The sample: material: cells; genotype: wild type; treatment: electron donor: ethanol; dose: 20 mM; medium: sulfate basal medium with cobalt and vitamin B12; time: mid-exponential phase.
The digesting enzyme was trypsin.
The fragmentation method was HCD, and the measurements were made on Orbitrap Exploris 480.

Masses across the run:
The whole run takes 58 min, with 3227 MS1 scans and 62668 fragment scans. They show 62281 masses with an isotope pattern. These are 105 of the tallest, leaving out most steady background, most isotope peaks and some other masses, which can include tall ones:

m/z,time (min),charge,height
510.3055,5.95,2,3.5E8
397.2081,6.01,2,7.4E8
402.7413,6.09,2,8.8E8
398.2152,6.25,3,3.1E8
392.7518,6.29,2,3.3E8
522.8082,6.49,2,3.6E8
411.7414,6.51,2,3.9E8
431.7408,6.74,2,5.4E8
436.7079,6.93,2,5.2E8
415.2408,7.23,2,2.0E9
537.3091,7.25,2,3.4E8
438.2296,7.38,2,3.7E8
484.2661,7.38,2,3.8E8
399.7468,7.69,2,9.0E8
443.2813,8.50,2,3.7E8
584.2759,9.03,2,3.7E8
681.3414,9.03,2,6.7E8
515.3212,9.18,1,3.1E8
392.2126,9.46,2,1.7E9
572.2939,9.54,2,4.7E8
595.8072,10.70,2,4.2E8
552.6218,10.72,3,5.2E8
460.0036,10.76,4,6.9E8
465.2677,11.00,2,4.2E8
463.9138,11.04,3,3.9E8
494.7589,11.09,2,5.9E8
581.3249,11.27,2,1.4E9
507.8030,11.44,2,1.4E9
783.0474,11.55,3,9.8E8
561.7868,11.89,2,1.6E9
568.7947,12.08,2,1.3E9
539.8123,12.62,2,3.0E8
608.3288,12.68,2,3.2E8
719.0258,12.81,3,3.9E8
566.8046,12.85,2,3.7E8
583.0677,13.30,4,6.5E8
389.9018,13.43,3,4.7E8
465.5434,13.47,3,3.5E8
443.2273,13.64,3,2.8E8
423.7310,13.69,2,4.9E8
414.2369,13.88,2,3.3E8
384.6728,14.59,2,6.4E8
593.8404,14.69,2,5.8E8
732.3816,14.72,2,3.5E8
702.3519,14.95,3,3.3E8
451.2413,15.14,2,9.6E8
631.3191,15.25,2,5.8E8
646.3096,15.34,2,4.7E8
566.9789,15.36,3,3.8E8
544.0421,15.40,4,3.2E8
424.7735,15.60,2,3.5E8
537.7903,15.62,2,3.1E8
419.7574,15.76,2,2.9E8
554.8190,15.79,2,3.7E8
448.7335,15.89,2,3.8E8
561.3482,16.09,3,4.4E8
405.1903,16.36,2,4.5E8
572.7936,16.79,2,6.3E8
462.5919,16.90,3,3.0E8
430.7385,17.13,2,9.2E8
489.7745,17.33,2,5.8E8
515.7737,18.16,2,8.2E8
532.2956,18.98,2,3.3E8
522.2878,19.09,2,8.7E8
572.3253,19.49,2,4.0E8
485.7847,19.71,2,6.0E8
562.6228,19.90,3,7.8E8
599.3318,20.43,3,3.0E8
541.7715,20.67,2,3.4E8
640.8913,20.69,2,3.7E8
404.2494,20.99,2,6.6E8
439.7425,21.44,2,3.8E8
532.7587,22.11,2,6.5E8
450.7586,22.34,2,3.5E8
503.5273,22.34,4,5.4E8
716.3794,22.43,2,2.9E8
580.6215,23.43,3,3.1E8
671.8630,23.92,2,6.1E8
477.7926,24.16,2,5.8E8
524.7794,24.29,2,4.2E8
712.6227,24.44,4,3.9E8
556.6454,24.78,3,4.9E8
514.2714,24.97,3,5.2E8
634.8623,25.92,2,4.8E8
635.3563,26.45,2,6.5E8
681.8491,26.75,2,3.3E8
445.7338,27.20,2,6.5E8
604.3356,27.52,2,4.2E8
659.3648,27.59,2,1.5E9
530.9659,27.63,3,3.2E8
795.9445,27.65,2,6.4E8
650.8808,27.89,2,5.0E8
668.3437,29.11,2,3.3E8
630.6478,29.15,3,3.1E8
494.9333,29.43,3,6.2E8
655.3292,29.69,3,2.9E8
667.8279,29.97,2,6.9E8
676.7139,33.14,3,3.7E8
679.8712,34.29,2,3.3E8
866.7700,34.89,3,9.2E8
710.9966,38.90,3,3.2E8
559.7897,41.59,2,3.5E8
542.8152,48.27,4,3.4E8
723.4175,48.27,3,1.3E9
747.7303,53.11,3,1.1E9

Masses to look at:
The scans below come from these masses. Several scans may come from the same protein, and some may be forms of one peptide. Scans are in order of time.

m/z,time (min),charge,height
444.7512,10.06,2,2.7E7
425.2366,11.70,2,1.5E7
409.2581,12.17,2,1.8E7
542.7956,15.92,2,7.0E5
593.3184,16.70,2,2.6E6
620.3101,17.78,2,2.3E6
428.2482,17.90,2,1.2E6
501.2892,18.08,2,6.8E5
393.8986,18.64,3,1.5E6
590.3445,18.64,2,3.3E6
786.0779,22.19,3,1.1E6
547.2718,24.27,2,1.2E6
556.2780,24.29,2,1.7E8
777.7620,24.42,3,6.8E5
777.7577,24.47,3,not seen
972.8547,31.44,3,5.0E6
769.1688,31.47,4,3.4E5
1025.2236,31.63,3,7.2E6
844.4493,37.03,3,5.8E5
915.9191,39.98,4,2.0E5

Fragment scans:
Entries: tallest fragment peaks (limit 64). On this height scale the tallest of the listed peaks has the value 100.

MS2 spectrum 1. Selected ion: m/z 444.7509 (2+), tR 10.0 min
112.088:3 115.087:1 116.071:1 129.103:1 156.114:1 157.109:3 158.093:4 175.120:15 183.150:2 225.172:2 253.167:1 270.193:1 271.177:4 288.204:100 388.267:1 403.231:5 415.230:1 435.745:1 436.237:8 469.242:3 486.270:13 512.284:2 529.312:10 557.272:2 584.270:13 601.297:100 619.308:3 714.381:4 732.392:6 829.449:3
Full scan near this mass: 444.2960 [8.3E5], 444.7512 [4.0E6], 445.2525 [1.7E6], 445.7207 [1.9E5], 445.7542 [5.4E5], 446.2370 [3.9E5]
Fragment annotation: 175.120 is y1+, 288.204 is y2+, 403.231 is y3+, 619.308 is y5+, 732.392 is y6+, 270.193 is b2+, 486.270 is b4+, 601.297 is b5+, 714.381 is b6+, 157.109 is y1-H2O+, 158.093 is y1-NH3+, 271.177 is y2-NH3+, 253.167 is b2-NH3+, 469.242 is b4-NH3+, 584.270 is b5-NH3+, 435.745 is precursor-H2O++, 436.237 is precursor-NH3++, 112.088 is R-NH3 immonium
Proposed peptide: RLTDDIR, 99%
Protein: Transcriptional regulator (C3Y92_05515, A0A4P6HZB3, Solidesulfovibrio carbinolicus)

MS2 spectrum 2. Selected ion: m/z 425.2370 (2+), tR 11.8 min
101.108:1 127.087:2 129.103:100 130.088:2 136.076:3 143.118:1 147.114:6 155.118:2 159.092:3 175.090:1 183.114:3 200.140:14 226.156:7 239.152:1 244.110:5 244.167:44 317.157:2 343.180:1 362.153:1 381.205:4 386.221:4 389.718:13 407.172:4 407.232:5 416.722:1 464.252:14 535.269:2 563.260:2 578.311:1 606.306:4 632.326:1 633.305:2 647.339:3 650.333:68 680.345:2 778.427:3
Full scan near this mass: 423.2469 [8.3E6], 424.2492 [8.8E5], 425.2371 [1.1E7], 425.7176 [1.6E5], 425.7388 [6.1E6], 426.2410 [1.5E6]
Fragment annotation: 147.114 is y1+, 244.167 is y2+, 407.232 is y3+, 464.252 is y4+, 650.333 is y5+, 778.427 is y6+, 389.718 is y6++, 200.140 is b2+, 386.221 is b3+, 606.306 is b5+, 129.103 is y1-H2O+, 130.088 is y1-NH3+, 226.156 is y2-H2O+, 633.305 is y5-NH3+, 317.157 is y5-NH3++, 381.205 is y6-NH3++, 183.114 is b2-NH3+, 343.180 is b6-H2O++, 578.311 is a5+, 416.722 is precursor-NH3++, 244.110 is WG internal, 407.172 is WGY internal, 535.269 is KWGY internal, 101.108 is K immonium, 136.076 is Y immonium, 159.092 is W immonium
Proposed peptide: AKWGYPK, 99%
Protein: Transcriptional regulator (C3Y92_05515, A0A4P6HZB3, Solidesulfovibrio carbinolicus)

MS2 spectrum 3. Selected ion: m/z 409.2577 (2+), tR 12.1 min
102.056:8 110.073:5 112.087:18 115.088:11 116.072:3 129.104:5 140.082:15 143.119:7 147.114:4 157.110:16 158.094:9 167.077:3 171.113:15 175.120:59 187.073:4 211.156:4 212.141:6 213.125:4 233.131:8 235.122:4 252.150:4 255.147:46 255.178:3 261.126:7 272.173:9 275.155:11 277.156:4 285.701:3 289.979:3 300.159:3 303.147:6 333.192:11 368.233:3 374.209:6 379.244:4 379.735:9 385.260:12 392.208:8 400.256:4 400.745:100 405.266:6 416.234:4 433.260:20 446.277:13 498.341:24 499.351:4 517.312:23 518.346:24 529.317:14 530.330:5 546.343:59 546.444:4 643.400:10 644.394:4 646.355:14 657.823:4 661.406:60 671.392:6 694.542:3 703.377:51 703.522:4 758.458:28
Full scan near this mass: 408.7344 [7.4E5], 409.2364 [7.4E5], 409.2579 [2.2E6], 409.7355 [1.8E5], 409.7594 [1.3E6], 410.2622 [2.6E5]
Fragment annotation: none
Proposed peptide: unknown

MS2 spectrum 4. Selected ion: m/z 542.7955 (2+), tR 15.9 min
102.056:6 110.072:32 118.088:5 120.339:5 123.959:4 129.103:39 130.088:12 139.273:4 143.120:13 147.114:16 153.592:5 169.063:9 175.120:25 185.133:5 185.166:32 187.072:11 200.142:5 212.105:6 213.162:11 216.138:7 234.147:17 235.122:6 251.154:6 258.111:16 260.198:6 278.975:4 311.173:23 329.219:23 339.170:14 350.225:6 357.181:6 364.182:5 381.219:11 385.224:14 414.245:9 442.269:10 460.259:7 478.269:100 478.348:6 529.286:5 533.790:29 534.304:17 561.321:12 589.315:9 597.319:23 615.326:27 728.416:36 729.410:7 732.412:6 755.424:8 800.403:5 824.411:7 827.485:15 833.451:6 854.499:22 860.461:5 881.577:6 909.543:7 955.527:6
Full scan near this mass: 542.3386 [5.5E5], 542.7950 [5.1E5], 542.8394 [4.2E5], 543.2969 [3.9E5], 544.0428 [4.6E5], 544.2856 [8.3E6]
Fragment annotation: 147.114 is y1+, 234.147 is y2+, 381.219 is y3+, 478.269 is y4+, 615.326 is y5+, 728.416 is y6+, 827.485 is y7+, 414.245 is y7++, 187.072 is b2+, 258.111 is b3+, 357.181 is b4+, 129.103 is y1-H2O+, 130.088 is y1-NH3+, 216.138 is y2-H2O+, 460.259 is y4-H2O+, 597.319 is y5-H2O+, 169.063 is b2-H2O+, 339.170 is b4-H2O+, 589.315 is b6-H2O+, 833.451 is b8-H2O+, 102.056 is a1+, 533.790 is precursor-H2O++, 185.166 is VL-CO internal, 213.162 is VL internal, 235.122 is HP internal, 251.154 is LH internal, 110.072 is H immonium
Proposed peptide: EGAVLHPFSK, 99%
Protein: DUF4416 domain-containing protein (C3Y92_05500, A0A4P6HJG0, Solidesulfovibrio carbinolicus)

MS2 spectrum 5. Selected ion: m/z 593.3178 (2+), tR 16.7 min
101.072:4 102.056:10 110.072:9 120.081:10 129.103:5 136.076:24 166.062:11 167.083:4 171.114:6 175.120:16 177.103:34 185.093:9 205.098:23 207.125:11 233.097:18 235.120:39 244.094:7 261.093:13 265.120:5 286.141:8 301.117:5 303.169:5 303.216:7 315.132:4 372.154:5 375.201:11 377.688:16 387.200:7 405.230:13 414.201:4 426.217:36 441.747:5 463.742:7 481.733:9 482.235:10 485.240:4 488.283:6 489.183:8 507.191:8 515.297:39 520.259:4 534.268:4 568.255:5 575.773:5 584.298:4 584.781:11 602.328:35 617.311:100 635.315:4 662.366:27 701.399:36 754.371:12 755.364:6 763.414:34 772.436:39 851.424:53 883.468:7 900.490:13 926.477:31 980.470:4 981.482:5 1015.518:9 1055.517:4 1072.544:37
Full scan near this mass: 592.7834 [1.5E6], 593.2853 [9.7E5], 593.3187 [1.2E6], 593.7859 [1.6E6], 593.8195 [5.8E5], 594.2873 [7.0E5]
Fragment annotation: 175.120 is y1+, 375.201 is y3+, 488.283 is y4+, 602.328 is y5+, 701.399 is y6+, 772.436 is y7+, 900.490 is y8+, 1015.518 is y9+, 1072.544 is y10+, 171.114 is b2+, 286.141 is b3+, 414.201 is b4+, 485.240 is b5+, 883.468 is y8-NH3+, 441.747 is y8-H2O++, 1055.517 is y10-NH3+, 301.117 is GDQ internal, 315.132 is DQA internal, 372.154 is GDQA internal, 101.072 is Q immonium, 102.056 is E immonium
Proposed peptide: IGDQAVNIAER, 99%
Protein: Phosphate-specific transport system accessory protein PhoU (phoU, A0A4P6I4R3, Solidesulfovibrio carbinolicus)
Further peaks fit a co-eluting peptide: EMYTFPDRK (2+), giving 261.093 is b2+, 303.216 is y2+, 515.297 is y4+, 662.366 is y5+, 763.414 is y6+, 926.477 is y7+

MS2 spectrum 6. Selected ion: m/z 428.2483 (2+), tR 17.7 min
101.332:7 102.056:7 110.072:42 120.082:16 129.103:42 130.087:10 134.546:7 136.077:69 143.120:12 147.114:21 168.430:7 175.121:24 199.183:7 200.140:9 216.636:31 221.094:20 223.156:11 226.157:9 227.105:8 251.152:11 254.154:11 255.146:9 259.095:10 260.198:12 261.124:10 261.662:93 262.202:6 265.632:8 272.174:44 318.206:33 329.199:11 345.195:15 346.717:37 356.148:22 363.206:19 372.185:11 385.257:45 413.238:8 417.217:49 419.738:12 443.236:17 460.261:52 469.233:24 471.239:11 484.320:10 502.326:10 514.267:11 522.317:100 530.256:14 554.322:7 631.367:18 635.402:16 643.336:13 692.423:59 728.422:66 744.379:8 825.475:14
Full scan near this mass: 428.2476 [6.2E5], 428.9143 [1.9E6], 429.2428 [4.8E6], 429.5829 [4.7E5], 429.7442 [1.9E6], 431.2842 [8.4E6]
Fragment annotation: 175.121 is y1+, 272.174 is y2+, 385.257 is y3+, 522.317 is y4+, 261.662 is y4++, 635.402 is y5+, 318.206 is y5++, 692.423 is y6+, 346.717 is y6++, 221.094 is b2+, 471.239 is b4+, 255.146 is y2-NH3+, 419.738 is precursor-NH3++, 223.156 is IH-CO internal, 251.152 is IH internal, 110.072 is H immonium, 136.077 is Y immonium
Proposed peptide: YGIHLPR, 99%
Protein: NlpC/P60 family protein (C3Y92_08195, A0A4P6HJD1, Solidesulfovibrio carbinolicus)
Further peaks fit a co-eluting peptide: AKYPPPEELIK (3+), giving 147.114 is y1+, 200.140 is b2+, 260.198 is y2+, 363.206 is b3+, 460.261 is b4+, 502.326 is y4+, 728.422 is y6+, 825.475 is y7+

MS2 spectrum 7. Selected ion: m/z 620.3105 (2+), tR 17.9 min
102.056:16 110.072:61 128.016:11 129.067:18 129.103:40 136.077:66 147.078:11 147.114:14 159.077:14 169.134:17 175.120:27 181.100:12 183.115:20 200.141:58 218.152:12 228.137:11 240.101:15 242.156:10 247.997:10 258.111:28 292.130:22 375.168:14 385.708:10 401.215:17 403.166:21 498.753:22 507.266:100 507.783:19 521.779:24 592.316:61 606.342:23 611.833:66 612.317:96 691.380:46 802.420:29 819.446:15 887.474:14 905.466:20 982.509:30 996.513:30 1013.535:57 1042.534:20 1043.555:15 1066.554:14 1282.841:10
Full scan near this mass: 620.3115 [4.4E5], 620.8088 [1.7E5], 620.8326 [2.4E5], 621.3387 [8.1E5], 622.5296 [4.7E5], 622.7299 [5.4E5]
Fragment annotation: 147.114 is y1+, 218.152 is y2+, 592.316 is y6+, 691.380 is y7+, 819.446 is y8+, 982.509 is y9+, 258.111 is b2+, 129.103 is y1-H2O+, 200.141 is y2-H2O+, 802.420 is y8-NH3+, 401.215 is y8-H2O++, 240.101 is b2-H2O+, 403.166 is b3-H2O+, 102.056 is a1+, 136.077 is Y immonium
Proposed peptide: EQYQVGSMVAK, 99%
Protein: NlpC/P60 family protein (C3Y92_08195, A0A4P6HJD1, Solidesulfovibrio carbinolicus)

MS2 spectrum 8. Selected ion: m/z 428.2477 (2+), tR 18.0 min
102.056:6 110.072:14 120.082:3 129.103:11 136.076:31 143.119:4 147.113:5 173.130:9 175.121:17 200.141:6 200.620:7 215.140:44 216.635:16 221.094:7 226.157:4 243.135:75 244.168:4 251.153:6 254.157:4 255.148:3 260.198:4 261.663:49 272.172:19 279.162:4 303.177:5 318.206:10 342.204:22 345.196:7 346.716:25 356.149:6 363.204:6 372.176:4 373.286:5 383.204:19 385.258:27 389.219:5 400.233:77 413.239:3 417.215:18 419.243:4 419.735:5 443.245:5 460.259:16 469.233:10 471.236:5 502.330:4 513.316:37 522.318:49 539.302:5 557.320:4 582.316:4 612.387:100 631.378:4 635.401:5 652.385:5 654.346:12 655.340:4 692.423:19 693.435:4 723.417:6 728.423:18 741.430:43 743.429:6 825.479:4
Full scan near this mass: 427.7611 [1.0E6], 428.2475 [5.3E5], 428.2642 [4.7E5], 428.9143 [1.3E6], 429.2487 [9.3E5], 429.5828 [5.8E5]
Same precursor as scan 6 and at about the same time. The peaks in common include that scan's y2+, y3+, y4+, y4++, y5+, y5++, y6+ and y6++.
Fragment annotation: 175.121 is y1+, 272.172 is y2+, 385.258 is y3+, 522.318 is y4+, 261.663 is y4++, 635.401 is y5+, 318.206 is y5++, 692.423 is y6+, 346.716 is y6++, 221.094 is b2+, 471.236 is b4+, 255.148 is y2-NH3+, 443.245 is a4+, 419.243 is precursor-H2O++, 419.735 is precursor-NH3++, 110.072 is H immonium, 136.076 is Y immonium
Proposed peptide: YGIHLPR, 99%
Protein: NlpC/P60 family protein (C3Y92_08195, A0A4P6HJD1, Solidesulfovibrio carbinolicus)
Further peaks fit a co-eluting peptide: AKYPPPEELIK (3+), giving 147.113 is y1+, 200.141 is b2+, 260.198 is y2+, 363.204 is b3+, 460.259 is b4+, 502.330 is y4+, 728.423 is y6+, 825.479 is y7+

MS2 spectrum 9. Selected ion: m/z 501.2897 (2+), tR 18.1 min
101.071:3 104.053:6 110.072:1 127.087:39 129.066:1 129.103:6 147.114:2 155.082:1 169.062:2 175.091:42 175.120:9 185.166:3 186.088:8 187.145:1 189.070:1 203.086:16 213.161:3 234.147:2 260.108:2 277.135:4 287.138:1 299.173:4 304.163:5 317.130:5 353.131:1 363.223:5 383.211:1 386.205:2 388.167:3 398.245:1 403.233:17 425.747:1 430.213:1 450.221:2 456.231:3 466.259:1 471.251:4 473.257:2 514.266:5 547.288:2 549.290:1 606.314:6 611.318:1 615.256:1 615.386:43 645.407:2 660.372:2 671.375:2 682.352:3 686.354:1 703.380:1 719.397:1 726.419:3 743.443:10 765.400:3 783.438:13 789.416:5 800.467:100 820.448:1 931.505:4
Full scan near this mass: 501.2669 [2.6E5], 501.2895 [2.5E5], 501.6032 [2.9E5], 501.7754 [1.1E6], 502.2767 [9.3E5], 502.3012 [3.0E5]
Fragment annotation: 175.120 is y1+, 547.288 is y5+, 660.372 is y6+, 789.416 is y7+, 213.161 is b2+, 386.205 is y7-H2O++, 185.166 is a2+
Proposed peptide: LVELAEATR, 90%
Protein: Phosphate-specific transport system accessory protein PhoU (phoU, A0A4P6I4R3, Solidesulfovibrio carbinolicus)
Further peaks fit a co-eluting peptide: ERIDPATLGVSESK (3+), giving 147.114 is y1+, 234.147 is y2+, 450.221 is y4+, 514.266 is b4+, 549.290 is y5+, 606.314 is y6+, 611.318 is b5+, 682.352 is b6+, 719.397 is y7+, 820.448 is y8+

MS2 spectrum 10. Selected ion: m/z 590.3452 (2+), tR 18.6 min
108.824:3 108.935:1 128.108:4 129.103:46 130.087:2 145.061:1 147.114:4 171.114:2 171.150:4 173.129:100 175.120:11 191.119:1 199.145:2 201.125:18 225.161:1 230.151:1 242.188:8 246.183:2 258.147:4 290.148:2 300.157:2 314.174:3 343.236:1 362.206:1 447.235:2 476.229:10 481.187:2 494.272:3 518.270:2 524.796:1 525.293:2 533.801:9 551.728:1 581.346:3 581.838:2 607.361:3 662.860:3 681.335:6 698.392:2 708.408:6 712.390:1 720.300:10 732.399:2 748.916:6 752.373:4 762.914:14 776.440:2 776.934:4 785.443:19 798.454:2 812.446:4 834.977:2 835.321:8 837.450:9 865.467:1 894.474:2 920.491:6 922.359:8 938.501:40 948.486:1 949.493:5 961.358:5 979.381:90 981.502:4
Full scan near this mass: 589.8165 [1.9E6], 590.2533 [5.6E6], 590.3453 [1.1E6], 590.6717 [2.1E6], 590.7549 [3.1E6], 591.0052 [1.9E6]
Fragment annotation: 175.120 is y1+, 494.272 is y4+, 607.361 is y5+, 708.408 is y6+, 837.450 is y7+, 938.501 is y8+, 533.801 is y9++, 242.188 is b2+, 343.236 is b3+, 920.491 is y8-H2O+, 524.796 is y9-H2O++, 525.293 is y9-NH3++, 225.161 is b2-NH3+
Proposed peptide: LKTETLTAFR, 99%
Protein: Phosphate-specific transport system accessory protein PhoU (phoU, A0A4P6I4R3, Solidesulfovibrio carbinolicus)
Further peaks fit a co-eluting peptide: SIGSDEDWDR (2+), giving 201.125 is b2+, 258.147 is b3+, 290.148 is y2+, 476.229 is y3+, 720.300 is y5+, 835.321 is y6+, 922.359 is y7+, 979.381 is y8+

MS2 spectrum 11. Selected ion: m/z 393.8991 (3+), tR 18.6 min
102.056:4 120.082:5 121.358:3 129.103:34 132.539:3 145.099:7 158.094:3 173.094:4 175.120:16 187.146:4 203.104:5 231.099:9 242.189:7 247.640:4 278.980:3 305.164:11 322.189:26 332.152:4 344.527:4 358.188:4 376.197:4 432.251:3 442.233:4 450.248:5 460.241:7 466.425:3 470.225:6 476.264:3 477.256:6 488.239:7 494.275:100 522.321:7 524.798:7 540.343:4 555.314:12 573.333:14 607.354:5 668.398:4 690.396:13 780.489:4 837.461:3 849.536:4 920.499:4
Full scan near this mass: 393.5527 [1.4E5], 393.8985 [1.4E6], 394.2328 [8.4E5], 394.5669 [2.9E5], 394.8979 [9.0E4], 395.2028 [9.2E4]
The same neutral mass as scan 10, at another charge and at about the same time. The peaks in common include that scan's b2+, y1+, y4+, y5+ and y7+.
Fragment annotation: 175.120 is y1+, 322.189 is y2+, 494.275 is y4+, 247.640 is y4++, 607.354 is y5+, 837.461 is y7+, 242.189 is b2+, 573.333 is b5+, 158.094 is y1-NH3+, 305.164 is y2-NH3+, 376.197 is y3-NH3+, 476.264 is y4-H2O+, 477.256 is y4-NH3+, 690.396 is y6-H2O+, 920.499 is y8-H2O+, 524.798 is y9-H2O++, 555.314 is b5-H2O+, 668.398 is b6-H2O+, 145.099 is TA-CO internal, 173.094 is TA internal, 203.104 is TE-CO internal, 231.099 is TE internal, 460.241 is KTET internal, 102.056 is E immonium, 120.082 is F immonium
Proposed peptide: LKTETLTAFR, 98%
Protein: Phosphate-specific transport system accessory protein PhoU (phoU, A0A4P6I4R3, Solidesulfovibrio carbinolicus)

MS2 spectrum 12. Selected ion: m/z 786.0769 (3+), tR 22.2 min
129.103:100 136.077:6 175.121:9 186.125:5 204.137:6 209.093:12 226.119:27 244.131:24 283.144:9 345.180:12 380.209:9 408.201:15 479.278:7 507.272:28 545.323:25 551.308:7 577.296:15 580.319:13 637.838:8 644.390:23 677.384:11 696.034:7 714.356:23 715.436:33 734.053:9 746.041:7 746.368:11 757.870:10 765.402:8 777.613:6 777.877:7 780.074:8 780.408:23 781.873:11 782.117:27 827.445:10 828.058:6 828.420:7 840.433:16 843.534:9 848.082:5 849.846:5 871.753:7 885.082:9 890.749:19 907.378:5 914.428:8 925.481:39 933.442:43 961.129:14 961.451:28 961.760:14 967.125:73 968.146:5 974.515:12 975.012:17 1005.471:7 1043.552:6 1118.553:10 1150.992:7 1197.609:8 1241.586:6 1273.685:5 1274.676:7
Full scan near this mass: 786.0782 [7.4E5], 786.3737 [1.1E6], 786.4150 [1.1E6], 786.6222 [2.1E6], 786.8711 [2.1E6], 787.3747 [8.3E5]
Fragment annotation: 204.137 is y2+, 577.296 is y6+, 714.356 is y7+, 827.445 is y8+, 974.515 is y9+, 580.319 is y11++, 1274.676 is y12+, 637.838 is y12++, 925.481 is y17++, 975.012 is y18++, 1043.552 is y19++, 696.034 is y19+++, 734.053 is y20+++, 408.201 is b4+, 507.272 is b5+, 677.384 is b7+, 840.433 is b8+, 1197.609 is b11+, 765.402 is b14++, 186.125 is y2-H2O+, 129.103 is a2+, 380.209 is a4+, 479.278 is a5+, 780.074 is precursor-H2O+++, 780.408 is precursor-NH3+++, 136.077 is Y immonium
Proposed peptide: GVNHVGIYLEDGKFIHSASQGK, 99%
Protein: NlpC/P60 family protein (C3Y92_08195, A0A4P6HJD1, Solidesulfovibrio carbinolicus)

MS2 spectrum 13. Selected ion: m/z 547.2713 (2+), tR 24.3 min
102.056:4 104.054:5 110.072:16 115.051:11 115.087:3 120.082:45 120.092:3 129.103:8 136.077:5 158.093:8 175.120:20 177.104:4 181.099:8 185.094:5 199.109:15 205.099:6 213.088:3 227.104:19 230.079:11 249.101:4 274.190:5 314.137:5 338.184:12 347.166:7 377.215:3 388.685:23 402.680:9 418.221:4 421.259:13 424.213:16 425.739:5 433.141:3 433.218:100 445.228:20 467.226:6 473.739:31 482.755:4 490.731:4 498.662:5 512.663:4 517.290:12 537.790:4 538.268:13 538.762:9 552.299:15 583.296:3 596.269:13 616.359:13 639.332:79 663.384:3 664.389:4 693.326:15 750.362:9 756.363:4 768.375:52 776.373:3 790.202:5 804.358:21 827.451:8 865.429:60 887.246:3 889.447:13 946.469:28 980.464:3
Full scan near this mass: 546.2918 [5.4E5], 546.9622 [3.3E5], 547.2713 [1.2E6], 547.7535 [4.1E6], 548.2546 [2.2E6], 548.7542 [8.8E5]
Fragment annotation: 175.120 is y1+, 338.184 is y2+, 467.226 is y3+, 596.269 is y4+, 693.326 is y5+, 347.166 is y5++, 388.685 is y6++, 889.447 is y7+, 445.228 is y7++, 946.469 is y8+, 473.739 is y8++, 205.099 is b2+, 756.363 is b7+, 158.093 is y1-NH3+, 177.104 is a2+, 538.268 is precursor-H2O++, 538.762 is precursor-NH3++, 102.056 is E immonium, 120.082 is F immonium, 136.077 is Y immonium
Proposed peptide: FGLT[-18.0106]PEEYR, 90%
Protein: Transcriptional regulator (C3Y92_05515, A0A4P6HZB3, Solidesulfovibrio carbinolicus)

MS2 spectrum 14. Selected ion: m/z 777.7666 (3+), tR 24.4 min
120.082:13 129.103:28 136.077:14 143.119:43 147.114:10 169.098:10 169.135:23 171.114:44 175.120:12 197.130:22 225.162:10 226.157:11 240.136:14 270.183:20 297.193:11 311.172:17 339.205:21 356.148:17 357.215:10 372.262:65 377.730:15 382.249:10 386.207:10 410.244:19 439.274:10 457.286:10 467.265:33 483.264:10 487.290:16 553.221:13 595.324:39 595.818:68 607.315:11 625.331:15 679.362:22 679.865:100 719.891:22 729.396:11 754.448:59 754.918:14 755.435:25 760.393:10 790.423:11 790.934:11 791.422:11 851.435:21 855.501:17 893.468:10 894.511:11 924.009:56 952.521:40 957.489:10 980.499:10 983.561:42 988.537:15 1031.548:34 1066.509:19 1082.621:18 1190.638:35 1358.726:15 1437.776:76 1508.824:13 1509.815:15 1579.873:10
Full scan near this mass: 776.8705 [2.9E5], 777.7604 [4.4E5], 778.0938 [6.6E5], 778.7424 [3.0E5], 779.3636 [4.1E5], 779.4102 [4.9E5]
Fragment annotation: 147.114 is y1+, 372.262 is y3+, 487.290 is y4+, 754.448 is y7+, 377.730 is y7++, 855.501 is y8+, 983.561 is y10+, 1082.621 is y11+, 1437.776 is y14+, 1508.824 is y15+, 754.918 is y15++, 790.423 is y16++, 924.009 is y19++, 952.521 is y20++, 1031.548 is y22++, 171.114 is b2+, 270.183 is b3+, 357.215 is b4+, 894.511 is b11+, 129.103 is y1-H2O+, 339.205 is b4-H2O+, 410.244 is b5-H2O+, 467.265 is b6-H2O+, 143.119 is a2+, 169.098 is AP internal, 226.157 is PK internal, 240.136 is AAP internal, 356.148 is PEE internal, 1509.815 is y15+ iso1
Proposed peptide: GLVSAGPGLAAPEEVGATPAVDPKK, 90%
Protein: Transcriptional regulator (C3Y92_05515, A0A4P6HZB3, Solidesulfovibrio carbinolicus)

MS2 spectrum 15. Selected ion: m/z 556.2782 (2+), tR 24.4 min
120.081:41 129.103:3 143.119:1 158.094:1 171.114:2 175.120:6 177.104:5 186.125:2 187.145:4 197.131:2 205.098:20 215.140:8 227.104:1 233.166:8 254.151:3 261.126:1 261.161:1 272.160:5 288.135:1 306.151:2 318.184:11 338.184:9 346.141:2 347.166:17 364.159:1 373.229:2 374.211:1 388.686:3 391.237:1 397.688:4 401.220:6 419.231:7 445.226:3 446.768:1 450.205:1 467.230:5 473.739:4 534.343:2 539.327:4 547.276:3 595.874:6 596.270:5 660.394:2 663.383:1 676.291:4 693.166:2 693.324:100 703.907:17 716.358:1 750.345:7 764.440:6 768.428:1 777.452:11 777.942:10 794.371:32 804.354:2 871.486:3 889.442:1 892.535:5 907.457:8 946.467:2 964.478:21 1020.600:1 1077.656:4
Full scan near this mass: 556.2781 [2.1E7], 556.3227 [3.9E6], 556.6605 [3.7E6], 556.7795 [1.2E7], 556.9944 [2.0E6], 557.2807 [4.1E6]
Relative to scan 13, this peptide measures about 18.01 Da heavier. Shared peaks include scan 13's b2+, y1+, y2+, y3+, y4+, y5+ and y5++. Shifted by that mass, divided by the ion's charge: that scan's y6++ to 397.688, y7+ to 907.457, y8+ to 964.478.
Fragment annotation: 175.120 is y1+, 338.184 is y2+, 467.230 is y3+, 596.270 is y4+, 693.324 is y5+, 347.166 is y5++, 794.371 is y6+, 397.688 is y6++, 907.457 is y7+, 964.478 is y8+, 205.098 is b2+, 318.184 is b3+, 419.231 is b4+, 158.094 is y1-NH3+, 450.205 is y3-NH3+, 676.291 is y5-NH3+, 388.686 is y6-H2O++, 889.442 is y7-H2O+, 445.226 is y7-H2O++, 946.467 is y8-H2O+, 473.739 is y8-H2O++, 401.220 is b4-H2O+, 177.104 is a2+, 391.237 is a4+, 547.276 is precursor-H2O++, 143.119 is GL-CO internal, 171.114 is GL internal, 187.145 is LT-CO internal, 197.131 is LT-H2O internal, 215.140 is LT internal, 227.104 is PE internal, 254.151 is GLT-H2O internal, 272.160 is GLT internal, 120.081 is F immonium
Proposed peptide: FGLTPEEYR, 99%
Protein: Transcriptional regulator (C3Y92_05515, A0A4P6HZB3, Solidesulfovibrio carbinolicus)

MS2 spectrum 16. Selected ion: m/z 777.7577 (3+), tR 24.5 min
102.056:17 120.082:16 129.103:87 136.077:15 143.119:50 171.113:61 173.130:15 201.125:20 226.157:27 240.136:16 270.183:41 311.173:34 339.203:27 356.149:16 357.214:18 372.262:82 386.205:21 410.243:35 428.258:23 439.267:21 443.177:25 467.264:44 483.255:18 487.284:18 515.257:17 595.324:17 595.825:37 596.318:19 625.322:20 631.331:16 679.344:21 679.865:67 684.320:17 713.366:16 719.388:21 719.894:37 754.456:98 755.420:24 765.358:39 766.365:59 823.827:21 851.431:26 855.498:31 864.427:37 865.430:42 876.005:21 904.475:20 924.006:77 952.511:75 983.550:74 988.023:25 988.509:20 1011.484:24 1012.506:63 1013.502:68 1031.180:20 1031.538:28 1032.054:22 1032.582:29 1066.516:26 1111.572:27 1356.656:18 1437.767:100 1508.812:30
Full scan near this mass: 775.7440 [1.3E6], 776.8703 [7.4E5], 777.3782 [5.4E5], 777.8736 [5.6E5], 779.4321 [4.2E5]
Same precursor as scan 14 and at about the same time. The peaks in common include scan 14's y7+, y8+, y10+, y14+, y15+, y19++, y20++ and y22++.
Fragment annotation: 372.262 is y3+, 487.284 is y4+, 754.456 is y7+, 855.498 is y8+, 983.550 is y10+, 1437.767 is y14+, 719.388 is y14++, 1508.812 is y15+, 924.006 is y19++, 952.511 is y20++, 988.023 is y21++, 1031.538 is y22++, 171.113 is b2+, 270.183 is b3+, 357.214 is b4+, 428.258 is b5+, 129.103 is y1-H2O+, 339.203 is b4-H2O+, 410.243 is b5-H2O+, 467.264 is b6-H2O+, 143.119 is a2+, 226.157 is PK internal, 240.136 is AAP internal, 356.149 is PEE internal, 102.056 is E immonium, 719.894 is y14++ iso1
Proposed peptide: GLVSAGPGLAAPEEVGATPAVDPKK, 90%
Protein: Transcriptional regulator (C3Y92_05515, A0A4P6HZB3, Solidesulfovibrio carbinolicus)

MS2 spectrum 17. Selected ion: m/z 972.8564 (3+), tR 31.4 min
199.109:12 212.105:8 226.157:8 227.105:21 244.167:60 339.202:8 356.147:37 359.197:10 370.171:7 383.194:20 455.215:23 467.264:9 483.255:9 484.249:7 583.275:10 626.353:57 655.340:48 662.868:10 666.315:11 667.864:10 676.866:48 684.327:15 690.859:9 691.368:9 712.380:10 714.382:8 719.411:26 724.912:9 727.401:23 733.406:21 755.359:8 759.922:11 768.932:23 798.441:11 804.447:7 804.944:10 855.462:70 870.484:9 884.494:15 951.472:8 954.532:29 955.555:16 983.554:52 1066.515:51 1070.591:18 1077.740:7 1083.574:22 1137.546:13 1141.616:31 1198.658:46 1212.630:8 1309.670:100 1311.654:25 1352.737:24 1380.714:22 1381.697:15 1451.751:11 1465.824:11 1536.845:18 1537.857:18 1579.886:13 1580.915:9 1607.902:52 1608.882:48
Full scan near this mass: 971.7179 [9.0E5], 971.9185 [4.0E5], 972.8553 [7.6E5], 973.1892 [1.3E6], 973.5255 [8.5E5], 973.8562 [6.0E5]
Fragment annotation: 244.167 is y2+, 359.197 is y3+, 626.353 is y6+, 727.401 is y7+, 798.441 is y8+, 855.462 is y9+, 954.532 is y10+, 1083.574 is y11+, 1212.630 is y12+, 1309.670 is y13+, 655.340 is y13++, 1380.714 is y14+, 690.859 is y14++, 1451.751 is y15+, 714.382 is b6+, 884.494 is b8+, 983.554 is b9+, 1070.591 is b10+, 1141.616 is b11+, 1198.658 is b12+, 1352.737 is b14+, 676.866 is b14++, 1465.824 is b15+, 733.406 is b15++, 1536.845 is b16+, 768.932 is b16++, 1607.902 is b17+, 804.447 is b17++, 226.157 is y2-H2O+, 667.864 is b14-H2O++, 759.922 is b16-H2O++, 1579.886 is a17+, 199.109 is TP internal, 212.105 is GPG internal, 227.105 is PE internal, 339.202 is PGLA internal, 356.147 is PEE internal, 383.194 is PAVD internal, 455.215 is PEEV internal, 583.275 is PEEVGA internal, 804.944 is b17++ iso1, 1537.857 is b16+ iso1
Proposed peptide: LTDDIRGLVSAGPGLAAPEEVGATPAVDPK, 99%
Protein: Transcriptional regulator (C3Y92_05515, A0A4P6HZB3, Solidesulfovibrio carbinolicus)

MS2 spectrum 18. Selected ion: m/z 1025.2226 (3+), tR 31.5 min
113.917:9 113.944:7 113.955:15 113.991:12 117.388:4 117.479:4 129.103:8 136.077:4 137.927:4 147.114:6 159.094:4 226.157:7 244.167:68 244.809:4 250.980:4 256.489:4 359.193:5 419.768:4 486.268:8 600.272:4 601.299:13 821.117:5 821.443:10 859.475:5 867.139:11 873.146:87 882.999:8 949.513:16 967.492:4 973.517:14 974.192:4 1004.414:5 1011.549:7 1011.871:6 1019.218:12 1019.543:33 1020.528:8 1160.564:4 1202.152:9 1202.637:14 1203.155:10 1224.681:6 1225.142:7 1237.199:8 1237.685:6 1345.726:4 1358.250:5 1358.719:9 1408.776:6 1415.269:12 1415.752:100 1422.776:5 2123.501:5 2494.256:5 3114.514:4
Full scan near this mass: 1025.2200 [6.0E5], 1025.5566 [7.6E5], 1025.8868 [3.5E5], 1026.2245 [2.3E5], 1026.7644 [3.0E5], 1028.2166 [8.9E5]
Fragment annotation: 147.114 is y1+, 244.167 is y2+, 359.193 is y3+, 967.492 is y21++, 486.268 is b4+, 601.299 is b5+, 1415.269 is b29++, 129.103 is y1-H2O+, 226.157 is y2-H2O+, 1019.218 is precursor-NH3+++
Proposed peptide: RLTDDIRGLVSAGPGLAAPEEVGATPAVDPK selected as M+1, 60%
Protein: Transcriptional regulator (C3Y92_05515, A0A4P6HZB3, Solidesulfovibrio carbinolicus), if the peptide is right

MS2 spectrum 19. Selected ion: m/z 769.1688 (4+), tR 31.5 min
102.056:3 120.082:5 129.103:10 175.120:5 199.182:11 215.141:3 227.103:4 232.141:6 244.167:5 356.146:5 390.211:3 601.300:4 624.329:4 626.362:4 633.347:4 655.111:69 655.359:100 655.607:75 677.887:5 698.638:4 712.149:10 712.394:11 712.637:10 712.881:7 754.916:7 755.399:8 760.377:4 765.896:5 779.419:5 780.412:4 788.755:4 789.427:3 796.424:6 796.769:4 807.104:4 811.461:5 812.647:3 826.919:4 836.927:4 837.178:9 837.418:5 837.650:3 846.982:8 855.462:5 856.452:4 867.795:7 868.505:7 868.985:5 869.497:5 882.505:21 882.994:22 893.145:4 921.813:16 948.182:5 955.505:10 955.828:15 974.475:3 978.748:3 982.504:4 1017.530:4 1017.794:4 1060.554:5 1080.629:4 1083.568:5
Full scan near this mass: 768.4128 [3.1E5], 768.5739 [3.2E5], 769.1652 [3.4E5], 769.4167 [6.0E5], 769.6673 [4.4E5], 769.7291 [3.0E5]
Fragment annotation: 244.167 is y2+, 626.362 is y6+, 855.462 is y9+, 1083.568 is y11+, 601.300 is b5+, 677.887 is b13++, 754.916 is b15++, 811.461 is b16++, 846.982 is b17++, 882.505 is b18++, 129.103 is y1-H2O+, 102.056 is E immonium
Proposed peptide: RLTDDIRGLVSAGPGLAAPEEVGATPAVDPK selected as M+1, 90%
Protein: Transcriptional regulator (C3Y92_05515, A0A4P6HZB3, Solidesulfovibrio carbinolicus)

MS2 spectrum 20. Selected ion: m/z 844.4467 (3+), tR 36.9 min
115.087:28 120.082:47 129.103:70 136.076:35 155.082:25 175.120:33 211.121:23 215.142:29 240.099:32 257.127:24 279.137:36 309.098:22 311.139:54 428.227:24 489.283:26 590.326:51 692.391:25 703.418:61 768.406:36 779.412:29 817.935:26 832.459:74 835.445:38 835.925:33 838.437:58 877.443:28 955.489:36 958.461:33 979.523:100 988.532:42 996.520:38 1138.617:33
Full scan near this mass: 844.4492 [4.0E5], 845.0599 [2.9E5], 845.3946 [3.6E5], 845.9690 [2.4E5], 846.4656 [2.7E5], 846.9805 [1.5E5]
Fragment annotation: 175.120 is y1+, 489.283 is y4+, 590.326 is y5+, 703.418 is y6+, 832.459 is y7+, 979.523 is y8+, 817.935 is y14++, 257.127 is b2+, 240.099 is b2-NH3+, 311.139 is b3-NH3+, 768.406 is b15-NH3++, 838.437 is precursor-H2O+++, 215.142 is LT internal, 120.082 is F immonium
Proposed peptide: QQAAASPDKLLSDNLFELTSVQR, 90%
Protein: NlpC/P60 family protein (C3Y92_08195, A0A4P6HJD1, Solidesulfovibrio carbinolicus)

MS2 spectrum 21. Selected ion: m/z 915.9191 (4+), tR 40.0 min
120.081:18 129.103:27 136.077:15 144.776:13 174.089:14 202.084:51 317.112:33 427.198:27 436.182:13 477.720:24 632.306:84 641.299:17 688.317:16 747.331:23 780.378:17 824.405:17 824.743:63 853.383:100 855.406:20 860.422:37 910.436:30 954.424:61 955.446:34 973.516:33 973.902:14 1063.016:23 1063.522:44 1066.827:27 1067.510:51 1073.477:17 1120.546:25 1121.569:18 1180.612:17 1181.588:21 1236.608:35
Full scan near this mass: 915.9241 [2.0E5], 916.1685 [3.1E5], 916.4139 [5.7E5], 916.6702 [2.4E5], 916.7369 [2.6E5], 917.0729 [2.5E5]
Fragment annotation: 641.299 is y7+, 853.383 is y9+, 427.198 is y9++, 954.424 is y10+, 477.720 is y10++, 1067.510 is y11+, 1180.612 is y12+, 1063.016 is y21++, 202.084 is b2+, 317.112 is b3+, 174.089 is a2+, 120.081 is F immonium, 1063.522 is y21++ iso1
Proposed peptide: NSDFPGEEHSFSMAPEAQTAFEALLTPDGGAKDGH, 60%
Protein: 3-methyl-2-oxobutanoate hydroxymethyltransferase (panB, A0A4P6HP52, Solidesulfovibrio carbinolicus), if the peptide is right

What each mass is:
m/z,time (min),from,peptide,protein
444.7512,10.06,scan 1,RLTDDIR,Transcriptional regulator (A0A4P6HZB3)
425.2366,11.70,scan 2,AKWGYPK,Transcriptional regulator (A0A4P6HZB3)
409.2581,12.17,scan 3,unknown,-
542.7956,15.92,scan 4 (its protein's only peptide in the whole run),EGAVLHPFSK,DUF4416 domain-containing protein (A0A4P6HJG0) (rests on one peptide)
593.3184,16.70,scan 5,IGDQAVNIAER,phoU
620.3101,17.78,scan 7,EQYQVGSMVAK,NlpC/P60 family protein (A0A4P6HJD1)
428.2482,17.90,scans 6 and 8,YGIHLPR,NlpC/P60 family protein (A0A4P6HJD1)
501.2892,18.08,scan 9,LVELAEATR,phoU
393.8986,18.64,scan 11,LKTETLTAFR,phoU
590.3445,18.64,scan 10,LKTETLTAFR,phoU
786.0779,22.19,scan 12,GVNHVGIYLEDGKFIHSASQGK,NlpC/P60 family protein (A0A4P6HJD1)
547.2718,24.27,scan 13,FGLT[-18.0106]PEEYR,Transcriptional regulator (A0A4P6HZB3)
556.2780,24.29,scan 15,FGLTPEEYR,Transcriptional regulator (A0A4P6HZB3)
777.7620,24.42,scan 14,GLVSAGPGLAAPEEVGATPAVDPKK,Transcriptional regulator (A0A4P6HZB3)
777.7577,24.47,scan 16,GLVSAGPGLAAPEEVGATPAVDPKK,Transcriptional regulator (A0A4P6HZB3)
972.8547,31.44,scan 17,LTDDIRGLVSAGPGLAAPEEVGATPAVDPK,Transcriptional regulator (A0A4P6HZB3)
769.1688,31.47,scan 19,RLTDDIRGLVSAGPGLAAPEEVGATPAVDPK selected as M+1,Transcriptional regulator (A0A4P6HZB3)
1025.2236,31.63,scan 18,RLTDDIRGLVSAGPGLAAPEEVGATPAVDPK selected as M+1 (uncertain),"Transcriptional regulator (A0A4P6HZB3), if the peptide is right"
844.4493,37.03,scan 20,QQAAASPDKLLSDNLFELTSVQR,NlpC/P60 family protein (A0A4P6HJD1)
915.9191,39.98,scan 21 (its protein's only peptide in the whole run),NSDFPGEEHSFSMAPEAQTAFEALLTPDGGAKDGH (uncertain),"panB, if the peptide is right (rests on one peptide)"

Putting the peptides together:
- Scans 1, 2, 13, 14, 15, 16, 17 and 19: 6 peptides of Transcriptional regulator (C3Y92_05515, A0A4P6HZB3, Solidesulfovibrio carbinolicus). These scans cover residues 32-63 and 90-105 of its 137 residues. Scan 18 may belong here too.
- Scans 5, 9, 10 and 11: 3 peptides of Phosphate-specific transport system accessory protein PhoU (phoU, A0A4P6I4R3, Solidesulfovibrio carbinolicus). These scans cover residues 12-21, 93-103 and 119-127 of its 218 residues.
- Scans 6, 7, 8, 12 and 20: 4 peptides of NlpC/P60 family protein (C3Y92_08195, A0A4P6HJD1, Solidesulfovibrio carbinolicus). These scans cover residues 94-116, 160-166, 170-180 and 196-217 of its 240 residues.